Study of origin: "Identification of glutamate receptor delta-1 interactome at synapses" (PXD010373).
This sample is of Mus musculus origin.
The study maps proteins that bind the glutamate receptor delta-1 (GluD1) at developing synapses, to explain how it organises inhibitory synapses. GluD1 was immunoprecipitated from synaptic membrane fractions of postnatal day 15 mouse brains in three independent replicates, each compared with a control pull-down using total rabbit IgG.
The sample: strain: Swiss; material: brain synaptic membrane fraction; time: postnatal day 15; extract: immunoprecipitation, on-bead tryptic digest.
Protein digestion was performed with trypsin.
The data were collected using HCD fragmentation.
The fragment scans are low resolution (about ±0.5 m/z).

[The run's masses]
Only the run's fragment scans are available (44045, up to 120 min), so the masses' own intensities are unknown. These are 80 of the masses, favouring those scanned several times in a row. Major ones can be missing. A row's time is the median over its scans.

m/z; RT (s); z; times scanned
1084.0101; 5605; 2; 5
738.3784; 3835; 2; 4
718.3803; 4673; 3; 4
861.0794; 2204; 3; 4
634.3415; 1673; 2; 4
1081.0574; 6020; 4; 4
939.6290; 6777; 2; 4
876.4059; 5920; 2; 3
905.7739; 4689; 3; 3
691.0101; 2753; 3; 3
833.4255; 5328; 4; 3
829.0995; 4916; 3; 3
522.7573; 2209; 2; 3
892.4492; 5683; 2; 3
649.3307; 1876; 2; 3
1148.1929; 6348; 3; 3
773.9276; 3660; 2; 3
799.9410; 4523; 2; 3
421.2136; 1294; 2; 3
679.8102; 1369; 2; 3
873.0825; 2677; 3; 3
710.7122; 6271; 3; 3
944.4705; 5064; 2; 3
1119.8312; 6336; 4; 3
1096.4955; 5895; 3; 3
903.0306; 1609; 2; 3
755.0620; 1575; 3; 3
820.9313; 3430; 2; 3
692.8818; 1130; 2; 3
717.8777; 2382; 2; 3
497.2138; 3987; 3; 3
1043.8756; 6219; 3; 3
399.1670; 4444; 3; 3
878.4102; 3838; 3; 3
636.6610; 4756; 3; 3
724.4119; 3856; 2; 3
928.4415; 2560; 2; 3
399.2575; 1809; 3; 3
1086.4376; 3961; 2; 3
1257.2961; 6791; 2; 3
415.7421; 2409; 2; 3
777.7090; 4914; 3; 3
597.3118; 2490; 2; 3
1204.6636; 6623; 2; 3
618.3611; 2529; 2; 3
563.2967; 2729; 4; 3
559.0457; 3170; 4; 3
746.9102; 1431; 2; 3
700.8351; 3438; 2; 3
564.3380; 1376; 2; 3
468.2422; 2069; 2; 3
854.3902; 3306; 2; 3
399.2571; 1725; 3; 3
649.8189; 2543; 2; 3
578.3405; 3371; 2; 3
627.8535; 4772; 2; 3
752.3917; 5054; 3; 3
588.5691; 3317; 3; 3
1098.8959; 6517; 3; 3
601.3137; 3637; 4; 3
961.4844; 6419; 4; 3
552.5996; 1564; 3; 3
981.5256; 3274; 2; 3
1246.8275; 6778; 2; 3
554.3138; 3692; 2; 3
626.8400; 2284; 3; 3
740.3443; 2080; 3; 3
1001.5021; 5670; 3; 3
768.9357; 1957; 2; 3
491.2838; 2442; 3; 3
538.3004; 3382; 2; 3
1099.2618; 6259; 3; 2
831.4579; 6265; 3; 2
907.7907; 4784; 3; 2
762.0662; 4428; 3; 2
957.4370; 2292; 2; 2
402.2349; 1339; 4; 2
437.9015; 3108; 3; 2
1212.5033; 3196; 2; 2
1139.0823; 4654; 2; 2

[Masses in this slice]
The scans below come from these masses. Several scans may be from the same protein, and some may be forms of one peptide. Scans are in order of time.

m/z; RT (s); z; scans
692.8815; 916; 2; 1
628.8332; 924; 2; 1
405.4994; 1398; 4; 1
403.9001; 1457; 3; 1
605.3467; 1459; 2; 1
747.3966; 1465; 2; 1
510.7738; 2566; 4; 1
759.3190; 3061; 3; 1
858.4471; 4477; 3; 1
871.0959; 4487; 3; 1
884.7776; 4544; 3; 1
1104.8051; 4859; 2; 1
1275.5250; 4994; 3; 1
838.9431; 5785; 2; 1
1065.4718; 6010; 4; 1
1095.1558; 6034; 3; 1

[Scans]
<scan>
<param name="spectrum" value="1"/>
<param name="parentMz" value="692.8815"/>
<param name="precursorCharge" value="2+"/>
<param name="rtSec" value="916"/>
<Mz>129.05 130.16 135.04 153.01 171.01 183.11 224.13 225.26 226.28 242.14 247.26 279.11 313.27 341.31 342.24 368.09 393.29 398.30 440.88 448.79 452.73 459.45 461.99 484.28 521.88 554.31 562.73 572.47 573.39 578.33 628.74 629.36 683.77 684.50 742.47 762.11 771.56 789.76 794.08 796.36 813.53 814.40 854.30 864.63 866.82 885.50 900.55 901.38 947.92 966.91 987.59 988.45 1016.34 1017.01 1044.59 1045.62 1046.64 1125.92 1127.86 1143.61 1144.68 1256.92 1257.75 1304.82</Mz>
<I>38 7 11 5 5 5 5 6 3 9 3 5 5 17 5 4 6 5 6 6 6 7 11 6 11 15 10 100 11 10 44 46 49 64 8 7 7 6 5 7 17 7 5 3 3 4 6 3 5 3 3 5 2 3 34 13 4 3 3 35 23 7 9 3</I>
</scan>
Assigned peaks: 771.56 y7 | 900.55 y8 | 987.59 y9 | 1044.59 y10 | 1143.61 y11 | 628.74 y12 2+ | 242.14 b2 | 341.31 b3 | 398.30 b4 | 742.47 b7 | 813.53 b8 | 129.05 y1-H2O | 554.31 y5-H2O | 224.13 b2-H2O | 225.26 b2-NH3 | 313.27 a3 | 572.47 y5 or y11 2+ | 683.77 parent-H2O 2+ | 814.40 b8 isotope | 901.38 y8 isotope | 1045.62 y10 isotope | 1144.68 y11 isotope
Proposed peptide: KLVGSEQAPGRDK
How sure: firm
Source protein: Rab-like protein 6 (Rabl6, Q5U3K5)

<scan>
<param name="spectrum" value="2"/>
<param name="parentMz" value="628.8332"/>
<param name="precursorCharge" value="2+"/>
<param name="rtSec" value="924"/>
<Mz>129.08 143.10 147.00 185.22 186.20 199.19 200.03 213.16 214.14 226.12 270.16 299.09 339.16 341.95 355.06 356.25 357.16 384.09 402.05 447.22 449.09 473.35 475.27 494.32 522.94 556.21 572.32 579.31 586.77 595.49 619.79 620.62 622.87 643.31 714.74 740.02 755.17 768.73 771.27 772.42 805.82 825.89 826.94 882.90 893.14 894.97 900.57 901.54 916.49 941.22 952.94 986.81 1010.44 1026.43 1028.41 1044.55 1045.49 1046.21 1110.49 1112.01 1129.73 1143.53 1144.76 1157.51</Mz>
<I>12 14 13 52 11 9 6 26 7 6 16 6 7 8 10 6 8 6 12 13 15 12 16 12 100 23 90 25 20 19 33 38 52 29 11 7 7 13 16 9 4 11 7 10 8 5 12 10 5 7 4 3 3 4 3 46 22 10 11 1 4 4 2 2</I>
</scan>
Relative to scan 1, this peptide measures about 128.10 Da lighter. The peaks in common include scan 1's y7, y8, y10 and y11. Shifted by that mass: that scan's b3 to 213.16 (b2 here), b4 to 270.16 (b3 here).
Assigned peaks: 147.00 y1 | 475.27 y4 | 572.32 y5 | 643.31 y6 | 771.27 y7 | 900.57 y8 | 494.32 y9 2+ | 1044.55 y10 | 522.94 y10 2+ | 1143.53 y11 | 213.16 b2 | 270.16 b3 | 357.16 b4 | 1110.49 b11 | 129.08 y1-H2O | 1026.43 y10-H2O | 339.16 b4-H2O | 185.22 a2 | 619.79 parent-H2O 2+ | 620.62 parent-NH3 2+ | 772.42 y7 isotope | 1045.49 y10 isotope
Proposed peptide: LVGSEQAPGRDK
How sure: firm
Source protein: Rab-like protein 6 (Rabl6, Q5U3K5)

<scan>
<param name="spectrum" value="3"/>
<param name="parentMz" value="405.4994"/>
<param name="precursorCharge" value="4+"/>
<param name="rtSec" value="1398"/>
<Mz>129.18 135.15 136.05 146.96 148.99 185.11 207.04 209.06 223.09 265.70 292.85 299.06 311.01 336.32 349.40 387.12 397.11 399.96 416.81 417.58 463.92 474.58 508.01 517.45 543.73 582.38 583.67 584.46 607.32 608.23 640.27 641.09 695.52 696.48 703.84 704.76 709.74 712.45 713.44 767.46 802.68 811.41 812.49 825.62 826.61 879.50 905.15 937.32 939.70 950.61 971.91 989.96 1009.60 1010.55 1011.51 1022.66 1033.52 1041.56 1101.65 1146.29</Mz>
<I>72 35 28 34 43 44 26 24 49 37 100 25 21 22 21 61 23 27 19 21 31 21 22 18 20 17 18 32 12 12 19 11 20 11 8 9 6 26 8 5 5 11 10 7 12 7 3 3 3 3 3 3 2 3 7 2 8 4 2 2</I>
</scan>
Assigned peaks: 417.58 y11 3+ | 129.18 b2 2+ | 336.32 b6 2+ | 582.38 b10 2+ | 767.46 b7-NH3 | 292.85 b5 2+ or y5 2+ | 584.46 y5 or b5
Proposed peptide: QKITISIHNKLPAR
How sure: tentative
Lower-ranked matches: VIQRLQGEIAHVKK [speculative]
Source protein: Ubiquitin carboxyl-terminal hydrolase 42 (Usp42, B2RQC2), if the peptide is right

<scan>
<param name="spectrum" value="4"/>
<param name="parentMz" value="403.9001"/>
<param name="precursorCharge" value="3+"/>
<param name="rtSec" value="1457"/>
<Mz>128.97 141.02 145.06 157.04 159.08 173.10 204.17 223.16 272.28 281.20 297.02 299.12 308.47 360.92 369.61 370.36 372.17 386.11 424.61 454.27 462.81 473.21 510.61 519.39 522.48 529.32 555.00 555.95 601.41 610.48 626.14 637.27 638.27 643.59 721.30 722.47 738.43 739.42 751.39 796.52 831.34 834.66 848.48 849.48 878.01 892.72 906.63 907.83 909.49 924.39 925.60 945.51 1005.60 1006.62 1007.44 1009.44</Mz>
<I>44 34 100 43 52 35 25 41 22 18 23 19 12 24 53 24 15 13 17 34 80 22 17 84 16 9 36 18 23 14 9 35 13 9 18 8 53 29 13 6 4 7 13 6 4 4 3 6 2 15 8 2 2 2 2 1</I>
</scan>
Assigned peaks: 204.17 y2 | 223.16 y4 2+ | 601.41 y5 | 738.43 y6 | 369.61 y6 2+ | 924.39 y7 | 462.81 y7 2+ | 519.39 y8 2+ | 555.00 y9 2+ | 173.10 b2 | 1006.62 b8 | 128.97 y1-H2O | 145.06 a2 | 159.08 imm. W | 739.42 y6 isotope | 1007.44 b8 isotope
Proposed peptide: TALWHRLQGK
How sure: firm
Source protein: Rab-like protein 6 (Rabl6, Q5U3K5)

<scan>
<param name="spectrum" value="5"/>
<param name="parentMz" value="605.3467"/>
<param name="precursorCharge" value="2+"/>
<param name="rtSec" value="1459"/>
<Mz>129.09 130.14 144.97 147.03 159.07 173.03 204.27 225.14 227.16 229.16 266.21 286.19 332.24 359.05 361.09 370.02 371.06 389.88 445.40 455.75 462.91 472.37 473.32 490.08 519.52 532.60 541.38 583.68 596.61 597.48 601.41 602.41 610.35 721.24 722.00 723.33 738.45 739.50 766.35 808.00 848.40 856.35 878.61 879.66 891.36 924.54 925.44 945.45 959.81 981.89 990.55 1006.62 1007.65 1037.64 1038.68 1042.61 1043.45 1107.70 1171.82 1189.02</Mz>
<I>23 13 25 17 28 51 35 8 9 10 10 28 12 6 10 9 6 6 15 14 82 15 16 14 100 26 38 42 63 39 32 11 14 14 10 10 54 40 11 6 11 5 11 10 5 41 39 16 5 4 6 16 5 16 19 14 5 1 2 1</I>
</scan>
The same neutral mass as scan 4, in a different charge state and at about the same time. Shared peaks include scan 4's b8, y2, y5, y6, y6 2+, y7, y7 2+ and y8 2+.
Assigned peaks: 147.03 y1 | 204.27 y2 | 332.24 y3 | 445.40 y4 | 601.41 y5 | 738.45 y6 | 370.02 y6 2+ | 924.54 y7 | 462.91 y7 2+ | 1037.64 y8 | 519.52 y8 2+ | 173.03 b2 | 286.19 b3 | 472.37 b4 | 878.61 b7 | 1006.62 b8 | 129.09 y1-H2O | 596.61 parent-H2O 2+ | 159.07 imm. W | 602.41 y5 isotope | 1007.65 b8 isotope
Proposed peptide: TALWHRLQGK
How sure: firm
Source protein: Rab-like protein 6 (Rabl6, Q5U3K5)

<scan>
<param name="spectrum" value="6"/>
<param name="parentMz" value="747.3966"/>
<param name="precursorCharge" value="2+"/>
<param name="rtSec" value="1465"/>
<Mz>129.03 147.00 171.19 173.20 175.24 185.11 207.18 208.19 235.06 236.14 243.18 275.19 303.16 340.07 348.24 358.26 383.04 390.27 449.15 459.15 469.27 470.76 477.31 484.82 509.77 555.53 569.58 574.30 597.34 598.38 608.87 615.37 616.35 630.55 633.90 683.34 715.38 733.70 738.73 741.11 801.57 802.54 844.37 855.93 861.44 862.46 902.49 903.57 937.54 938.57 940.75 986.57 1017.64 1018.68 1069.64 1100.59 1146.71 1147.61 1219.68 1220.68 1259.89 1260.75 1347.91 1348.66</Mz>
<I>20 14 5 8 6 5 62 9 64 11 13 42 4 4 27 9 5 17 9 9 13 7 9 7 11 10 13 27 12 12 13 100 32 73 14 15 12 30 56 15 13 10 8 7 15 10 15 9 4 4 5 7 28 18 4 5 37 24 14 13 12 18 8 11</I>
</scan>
Assigned peaks: 147.00 y1 | 275.19 y2 | 390.27 y3 | 615.37 y5 | 801.57 y7 | 902.49 y8 | 1017.64 y9 | 1146.71 y10 | 1259.89 y11 | 630.55 y11 2+ | 235.06 b2 | 348.24 b3 | 477.31 b4 | 1219.68 b11 | 1347.91 b12 | 129.03 y1-H2O | 597.34 y5-H2O | 459.15 b4-H2O | 574.30 b5-H2O | 861.44 b8-H2O | 207.18 a2 | 449.15 a4 | 738.73 parent-H2O 2+ | 616.35 y5 isotope | 862.46 b8-H2O isotope | 903.57 y8 isotope | 1018.68 y9 isotope | 1147.61 y10 isotope | 1220.68 b11 isotope
Proposed peptide: SFLEDTSVPKDKK
How sure: firm
Source protein: Rab-like protein 6 (Rabl6, Q5U3K5)

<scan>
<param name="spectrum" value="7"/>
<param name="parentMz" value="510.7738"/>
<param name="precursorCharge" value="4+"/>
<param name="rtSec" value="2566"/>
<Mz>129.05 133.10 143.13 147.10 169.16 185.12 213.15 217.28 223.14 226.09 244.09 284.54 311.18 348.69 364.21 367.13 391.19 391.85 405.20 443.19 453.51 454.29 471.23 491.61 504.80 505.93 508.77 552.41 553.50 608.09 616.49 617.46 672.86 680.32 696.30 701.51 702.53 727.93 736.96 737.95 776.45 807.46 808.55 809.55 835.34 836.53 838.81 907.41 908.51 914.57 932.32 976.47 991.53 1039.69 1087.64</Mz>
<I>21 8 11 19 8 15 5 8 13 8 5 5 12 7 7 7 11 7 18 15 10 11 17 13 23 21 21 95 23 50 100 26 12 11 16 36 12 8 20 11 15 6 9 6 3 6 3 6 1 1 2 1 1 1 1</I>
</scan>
Assigned peaks: 508.77 y8 2+ | 552.41 y9 2+ | 616.49 y10 2+ | 672.86 y11 2+ | 701.51 y12 2+ | 736.96 y13 2+ | 491.61 y13 3+ | 244.09 b2 | 471.23 b4 | 284.54 b5 2+ | 696.30 b7 | 348.69 b7 2+ | 405.20 b8 2+ | 727.93 y13-H2O 2+ | 776.45 y14-H2O 2+ | 226.09 b2-H2O | 454.29 b4-NH3
Proposed peptide: DKNIPAGLQSMNQALQRR
How sure: firm
Source protein: Rab-like protein 6 (Rabl6, Q5U3K5)

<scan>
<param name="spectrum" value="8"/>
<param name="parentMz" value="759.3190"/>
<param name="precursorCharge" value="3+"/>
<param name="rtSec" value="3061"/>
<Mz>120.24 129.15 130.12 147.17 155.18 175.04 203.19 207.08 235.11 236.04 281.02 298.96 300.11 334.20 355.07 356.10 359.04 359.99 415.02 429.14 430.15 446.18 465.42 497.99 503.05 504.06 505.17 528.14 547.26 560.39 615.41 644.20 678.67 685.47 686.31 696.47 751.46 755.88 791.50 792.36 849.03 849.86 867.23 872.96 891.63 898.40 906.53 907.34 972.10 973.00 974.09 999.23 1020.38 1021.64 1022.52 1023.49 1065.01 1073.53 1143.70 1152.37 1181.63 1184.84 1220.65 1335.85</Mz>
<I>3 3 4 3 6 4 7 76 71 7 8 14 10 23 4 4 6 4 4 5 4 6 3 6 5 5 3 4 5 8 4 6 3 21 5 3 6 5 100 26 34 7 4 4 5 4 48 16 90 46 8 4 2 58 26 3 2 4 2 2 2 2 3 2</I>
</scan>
Assigned peaks: 175.04 y1 | 560.39 y4 | 281.02 y4 2+ | 547.26 y9 2+ | 685.47 y11 2+ | 791.50 y13 2+ | 849.03 y14 2+ | 906.53 y15 2+ | 972.10 y16 2+ | 1021.64 y17 2+ | 235.11 b2 | 334.20 b3 | 207.08 a2 | 120.24 imm. F
Proposed peptide: SFVMDDPDFESDESDTQRR
How sure: firm
Source protein: Rab-like protein 6 (Rabl6, Q5U3K5)

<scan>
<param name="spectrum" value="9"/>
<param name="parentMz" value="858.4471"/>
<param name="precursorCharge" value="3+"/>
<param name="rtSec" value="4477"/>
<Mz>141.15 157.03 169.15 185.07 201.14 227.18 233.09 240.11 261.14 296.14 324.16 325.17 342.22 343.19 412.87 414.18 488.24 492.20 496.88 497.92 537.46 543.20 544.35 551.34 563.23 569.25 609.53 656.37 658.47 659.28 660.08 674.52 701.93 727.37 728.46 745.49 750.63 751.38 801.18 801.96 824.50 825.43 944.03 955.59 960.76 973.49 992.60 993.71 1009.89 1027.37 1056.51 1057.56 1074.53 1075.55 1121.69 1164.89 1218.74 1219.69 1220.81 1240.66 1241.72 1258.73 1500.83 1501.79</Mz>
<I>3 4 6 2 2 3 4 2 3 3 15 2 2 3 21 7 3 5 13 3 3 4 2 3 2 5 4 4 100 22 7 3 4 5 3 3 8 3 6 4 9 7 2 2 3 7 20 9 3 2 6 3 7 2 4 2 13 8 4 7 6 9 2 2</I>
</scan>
Assigned peaks: 343.19 y3 | 414.18 y4 | 543.20 y5 | 824.50 y8 | 412.87 y8 2+ | 992.60 y10 | 496.88 y10 2+ | 1121.69 y11 | 1218.74 y12 | 658.47 y13 2+ | 701.93 y14 2+ | 750.63 y15 2+ | 261.14 b2 | 745.49 b8 | 973.49 b10 | 1074.53 b11 | 1258.73 b13 | 488.24 b5-H2O | 955.59 b10-H2O | 1056.51 b11-H2O | 1240.66 b13-H2O | 233.09 a2 | 993.71 y10 isotope | 1057.56 b11-H2O isotope | 1075.55 b11 isotope | 1219.69 y12 isotope | 1241.72 b13-H2O isotope
Proposed peptide: LFGTSPAAEVTPSPPEPAPALEAPAR
How sure: firm
Source protein: Rab-like protein 6 (Rabl6, Q5U3K5)

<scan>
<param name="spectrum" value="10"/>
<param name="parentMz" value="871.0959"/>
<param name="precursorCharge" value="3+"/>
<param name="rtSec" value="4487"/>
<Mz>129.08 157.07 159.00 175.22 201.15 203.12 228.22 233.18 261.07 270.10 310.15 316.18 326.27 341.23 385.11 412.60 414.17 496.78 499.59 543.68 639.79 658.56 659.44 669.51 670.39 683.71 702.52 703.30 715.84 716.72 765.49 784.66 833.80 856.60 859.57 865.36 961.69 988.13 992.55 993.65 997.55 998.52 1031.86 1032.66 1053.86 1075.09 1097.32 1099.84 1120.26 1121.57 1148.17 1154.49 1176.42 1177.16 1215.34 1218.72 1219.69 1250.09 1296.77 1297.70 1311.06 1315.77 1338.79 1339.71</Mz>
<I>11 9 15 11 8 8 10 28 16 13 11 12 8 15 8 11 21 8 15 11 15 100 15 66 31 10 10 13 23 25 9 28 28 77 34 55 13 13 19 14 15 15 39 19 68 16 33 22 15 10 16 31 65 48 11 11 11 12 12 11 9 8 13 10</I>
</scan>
Assigned peaks: 175.22 y1 | 414.17 y4 | 992.55 y10 | 496.78 y10 2+ | 1121.57 y11 | 1218.72 y12 | 1315.77 y13 | 658.56 y13 2+ | 1053.86 y21 2+ | 1097.32 y22 2+ | 1176.42 y24 2+ | 1250.09 y25 2+ | 261.07 b2 | 1099.84 b22 2+ | 157.07 y1-H2O | 326.27 y3-NH3 | 639.79 b13-H2O 2+ | 233.18 a2 | 865.36 parent-H2O 3+ | 993.65 y10 isotope
Proposed peptide: LFGTSPAAEVTPSPPEPAPALEAPAR with a calcium ion in place of two protons (+37.947 Da); the site is not settled
How sure: tentative
Source protein: Rab-like protein 6 (Rabl6, Q5U3K5), if the peptide is right

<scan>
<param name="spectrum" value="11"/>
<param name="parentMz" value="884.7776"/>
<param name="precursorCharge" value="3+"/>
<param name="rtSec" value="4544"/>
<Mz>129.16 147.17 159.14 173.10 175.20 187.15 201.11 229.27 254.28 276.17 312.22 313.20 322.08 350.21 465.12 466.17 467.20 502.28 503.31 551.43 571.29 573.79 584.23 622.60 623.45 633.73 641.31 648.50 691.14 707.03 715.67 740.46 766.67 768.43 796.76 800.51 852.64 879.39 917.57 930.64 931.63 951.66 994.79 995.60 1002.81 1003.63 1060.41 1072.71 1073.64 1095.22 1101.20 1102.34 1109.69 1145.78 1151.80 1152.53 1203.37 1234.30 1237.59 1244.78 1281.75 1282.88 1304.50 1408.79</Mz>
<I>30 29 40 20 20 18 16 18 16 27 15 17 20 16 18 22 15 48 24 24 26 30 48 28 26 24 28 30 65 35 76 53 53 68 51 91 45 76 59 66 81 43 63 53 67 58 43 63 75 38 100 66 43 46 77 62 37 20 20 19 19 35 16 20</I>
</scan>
Assigned peaks: 175.20 y1 | 276.17 y2 | 502.28 y4 | 800.51 y7 | 931.63 y8 | 1145.78 y10 | 1244.78 y11 | 930.64 y17 2+ | 1152.53 y21 2+ | 350.21 b2 | 465.12 b3 | 1109.69 b9 | 648.50 b11 2+ | 1408.79 b12 | 322.08 a2 | 159.14 imm. W
Proposed peptide: WYDAKEANMEGIVTIMGLKPETR
How sure: firm
Source protein: Neural cell adhesion molecule 1 (Ncam1, P13595)

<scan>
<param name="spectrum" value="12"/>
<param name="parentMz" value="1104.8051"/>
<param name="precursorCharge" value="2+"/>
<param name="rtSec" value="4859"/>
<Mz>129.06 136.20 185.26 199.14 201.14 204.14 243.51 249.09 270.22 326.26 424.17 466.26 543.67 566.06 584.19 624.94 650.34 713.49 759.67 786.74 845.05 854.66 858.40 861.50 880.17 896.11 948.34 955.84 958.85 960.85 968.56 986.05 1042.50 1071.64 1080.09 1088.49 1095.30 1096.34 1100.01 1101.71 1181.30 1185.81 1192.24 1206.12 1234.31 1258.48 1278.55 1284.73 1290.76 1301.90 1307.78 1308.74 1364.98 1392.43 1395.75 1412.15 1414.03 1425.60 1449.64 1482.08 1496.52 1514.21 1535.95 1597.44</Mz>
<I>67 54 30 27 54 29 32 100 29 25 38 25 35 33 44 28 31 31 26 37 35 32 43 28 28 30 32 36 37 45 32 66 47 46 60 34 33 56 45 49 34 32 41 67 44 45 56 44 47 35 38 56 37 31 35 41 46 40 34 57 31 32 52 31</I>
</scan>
Assigned peaks: none
Proposed peptide: unidentified

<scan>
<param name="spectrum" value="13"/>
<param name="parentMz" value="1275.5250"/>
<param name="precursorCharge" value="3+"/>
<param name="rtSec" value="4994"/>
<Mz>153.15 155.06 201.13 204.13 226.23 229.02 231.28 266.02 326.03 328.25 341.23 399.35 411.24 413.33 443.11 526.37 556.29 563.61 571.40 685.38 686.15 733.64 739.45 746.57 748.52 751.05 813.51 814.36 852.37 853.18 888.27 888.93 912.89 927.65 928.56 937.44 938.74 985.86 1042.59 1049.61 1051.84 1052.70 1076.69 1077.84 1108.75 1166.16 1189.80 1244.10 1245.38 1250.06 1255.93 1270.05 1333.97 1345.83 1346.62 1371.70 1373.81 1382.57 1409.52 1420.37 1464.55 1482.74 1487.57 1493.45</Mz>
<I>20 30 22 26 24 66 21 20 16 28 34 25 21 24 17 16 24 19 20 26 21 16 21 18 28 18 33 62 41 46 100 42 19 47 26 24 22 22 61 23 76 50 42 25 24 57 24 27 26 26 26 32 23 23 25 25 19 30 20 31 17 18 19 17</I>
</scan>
Assigned peaks: 204.13 y2 | 341.23 y3 | 685.38 y6 | 814.36 y7 | 927.65 y8 | 1042.59 y9 | 571.40 y10 2+ | 1371.70 y12 | 852.37 y15 2+ | 888.27 y16 2+ | 937.44 y17 2+ | 1051.84 y19 2+ | 1108.75 y20 2+ | 155.06 b2 | 411.24 b4 | 526.37 b5 | 1382.57 b13 | 748.52 b14 2+ | 1482.74 y13-NH3 | 928.56 y8 isotope
Proposed peptide: GPQQDSDS(ph)DDGEALGGNPMVAGFQDDVDIEDQTHGK
How sure: tentative
Lower-ranked matches: GPQQDS(ph)DSDDGEALGGNPMVAGFQDDVDIEDQTHGK [speculative]
Source protein: Rab-like protein 6 (Rabl6, Q5U3K5), if the peptide is right

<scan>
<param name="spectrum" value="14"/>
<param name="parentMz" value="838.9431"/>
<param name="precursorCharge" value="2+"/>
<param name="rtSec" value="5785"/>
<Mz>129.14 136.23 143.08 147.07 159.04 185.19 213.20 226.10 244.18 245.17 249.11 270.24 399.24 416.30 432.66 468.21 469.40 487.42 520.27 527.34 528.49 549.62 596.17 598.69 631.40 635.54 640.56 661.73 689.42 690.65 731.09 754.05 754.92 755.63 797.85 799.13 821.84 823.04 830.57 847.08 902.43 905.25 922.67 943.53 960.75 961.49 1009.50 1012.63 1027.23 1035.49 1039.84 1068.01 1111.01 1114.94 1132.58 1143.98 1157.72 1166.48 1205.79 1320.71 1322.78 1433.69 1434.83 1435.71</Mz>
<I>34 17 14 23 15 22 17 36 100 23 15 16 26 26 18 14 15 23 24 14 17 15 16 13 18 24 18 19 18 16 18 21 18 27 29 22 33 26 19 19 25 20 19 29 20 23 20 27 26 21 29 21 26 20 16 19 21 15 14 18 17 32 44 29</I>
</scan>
Assigned peaks: 147.07 y1 | 244.18 y2 | 755.63 y6 | 399.24 b3 | 1035.49 b8 | 1320.71 b10 | 1433.69 b11 | 129.14 y1-H2O | 226.10 y2-H2O | 468.21 y4-H2O | 270.24 a2 | 136.23 imm. Y | 159.04 imm. W
Proposed peptide: (pyro)-QWTFNYVLRELPK
How sure: firm
Source protein: Rab-like protein 6 (Rabl6, Q5U3K5)

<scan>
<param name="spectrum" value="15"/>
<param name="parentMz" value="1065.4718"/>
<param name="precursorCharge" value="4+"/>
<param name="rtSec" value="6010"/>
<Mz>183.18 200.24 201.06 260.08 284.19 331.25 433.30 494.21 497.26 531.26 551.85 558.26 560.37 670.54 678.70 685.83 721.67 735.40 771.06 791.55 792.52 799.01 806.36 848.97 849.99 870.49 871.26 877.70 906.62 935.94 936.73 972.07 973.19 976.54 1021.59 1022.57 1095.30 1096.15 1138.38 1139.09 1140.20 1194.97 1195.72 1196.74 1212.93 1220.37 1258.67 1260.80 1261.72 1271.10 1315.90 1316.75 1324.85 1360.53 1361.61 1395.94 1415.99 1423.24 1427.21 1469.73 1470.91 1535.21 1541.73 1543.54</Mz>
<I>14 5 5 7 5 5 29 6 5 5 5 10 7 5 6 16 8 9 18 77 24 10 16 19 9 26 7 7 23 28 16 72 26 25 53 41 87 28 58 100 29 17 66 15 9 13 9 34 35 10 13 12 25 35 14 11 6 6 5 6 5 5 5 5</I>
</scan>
Compared with scan 8, this peptide measures about 1982.92 Da heavier. The peaks in common include scan 8's y4, y13 2+, y14 2+, y15 2+, y16 2+ and y17 2+.
Assigned peaks: 331.25 y2 | 560.37 y4 | 791.55 y13 2+ | 848.97 y14 2+ | 906.62 y15 2+ | 972.07 y16 2+ | 1021.59 y17 2+ | 1138.38 y19 2+ | 1194.97 y20 2+ | 1260.80 y21 2+ | 1324.85 y22 2+ | 1360.53 y23 2+ | 1395.94 y24 2+ | 558.26 b5 | 976.54 b9 | 678.70 b13 2+ | 1469.73 b14 | 735.40 b14 2+ | 771.06 b15 2+ | 806.36 b16 2+ | 870.49 b17 2+ | 935.94 b18 2+ | 1095.30 y29 3+ or y18 2+ | 1315.90 y22-H2O 2+ or y22-NH3 2+ | 1470.91 b14 isotope
Proposed peptide: DKQVSSESDPEGPIAAQMLSFVMDDPDFESDESDTQRR
How sure: good
Source protein: Rab-like protein 6 (Rabl6, Q5U3K5)

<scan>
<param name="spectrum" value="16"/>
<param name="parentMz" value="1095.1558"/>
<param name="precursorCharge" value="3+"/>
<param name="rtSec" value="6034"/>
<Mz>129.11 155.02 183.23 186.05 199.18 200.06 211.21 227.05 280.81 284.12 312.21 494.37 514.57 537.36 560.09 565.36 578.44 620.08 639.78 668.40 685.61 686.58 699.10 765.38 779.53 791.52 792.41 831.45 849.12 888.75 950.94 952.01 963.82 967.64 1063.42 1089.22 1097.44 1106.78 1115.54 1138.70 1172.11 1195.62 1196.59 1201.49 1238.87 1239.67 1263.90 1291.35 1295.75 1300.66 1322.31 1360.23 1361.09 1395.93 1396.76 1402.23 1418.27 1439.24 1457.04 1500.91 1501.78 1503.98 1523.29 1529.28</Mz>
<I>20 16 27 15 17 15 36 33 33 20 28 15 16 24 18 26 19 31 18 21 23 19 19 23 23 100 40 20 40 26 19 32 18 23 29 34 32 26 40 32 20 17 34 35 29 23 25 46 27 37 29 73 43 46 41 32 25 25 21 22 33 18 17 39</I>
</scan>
Compared with scan 15, the neutral mass is about 975.41 Da lighter. The peaks in common include scan 15's y4, y13 2+, y14 2+, y19 2+, y23 2+ and y24 2+. Moved by the same mass: scan 15's b14 to 494.37 (b5 here).
Assigned peaks: 560.09 y4 | 280.81 y4 2+ | 685.61 y11 2+ | 791.52 y13 2+ | 849.12 y14 2+ | 1138.70 y19 2+ | 1360.23 y23 2+ | 1395.93 y24 2+ | 1500.91 y26 2+ | 1529.28 y27 2+ | 227.05 b2 | 284.12 b3 | 494.37 b5 | 565.36 b6 | 199.18 a2 | 537.36 a6 | 1089.22 parent-H2O 3+
Proposed peptide: PEGPIAAQMLSFVMDDPDFESDESDTQRR
How sure: good
Source protein: Rab-like protein 6 (Rabl6, Q5U3K5)

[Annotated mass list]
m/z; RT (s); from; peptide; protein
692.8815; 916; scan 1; KLVGSEQAPGRDK; Rabl6
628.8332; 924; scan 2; LVGSEQAPGRDK; Rabl6
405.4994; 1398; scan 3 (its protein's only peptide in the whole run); QKITISIHNKLPAR (only a guess); Usp42, if the peptide is right (rests on one peptide)
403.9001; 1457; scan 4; TALWHRLQGK; Rabl6
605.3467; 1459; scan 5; TALWHRLQGK; Rabl6
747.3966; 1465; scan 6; SFLEDTSVPKDKK; Rabl6
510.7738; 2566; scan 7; DKNIPAGLQSMNQALQRR; Rabl6
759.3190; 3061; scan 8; SFVMDDPDFESDESDTQRR; Rabl6
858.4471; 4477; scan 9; LFGTSPAAEVTPSPPEPAPALEAPAR; Rabl6
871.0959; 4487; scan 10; LFGTSPAAEVTPSPPEPAPALEAPAR with a calcium ion in place of two protons (+37.947 Da); the site is not settled (only a guess); Rabl6, if the peptide is right
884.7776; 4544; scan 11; WYDAKEANMEGIVTIMGLKPETR; Ncam1
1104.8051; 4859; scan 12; not assigned; -
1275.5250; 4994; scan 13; GPQQDSDS(ph)DDGEALGGNPMVAGFQDDVDIEDQTHGK (uncertain); Rabl6, if the peptide is right
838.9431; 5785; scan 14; (pyro)-QWTFNYVLRELPK; Rabl6
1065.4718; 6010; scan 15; DKQVSSESDPEGPIAAQMLSFVMDDPDFESDESDTQRR; Rabl6
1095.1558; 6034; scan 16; PEGPIAAQMLSFVMDDPDFESDESDTQRR; Rabl6

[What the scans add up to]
- Scans 1, 2, 4, 5, 6, 7, 8, 9, 14, 15 and 16: 10 peptides of Rab-like protein 6 (Rabl6, Q5U3K5). These scans cover residues 7-35, 57-66, 152-164, 373-398, 414-426 and 546-583 of its 725 residues. Scans 10 and 13 may belong here too.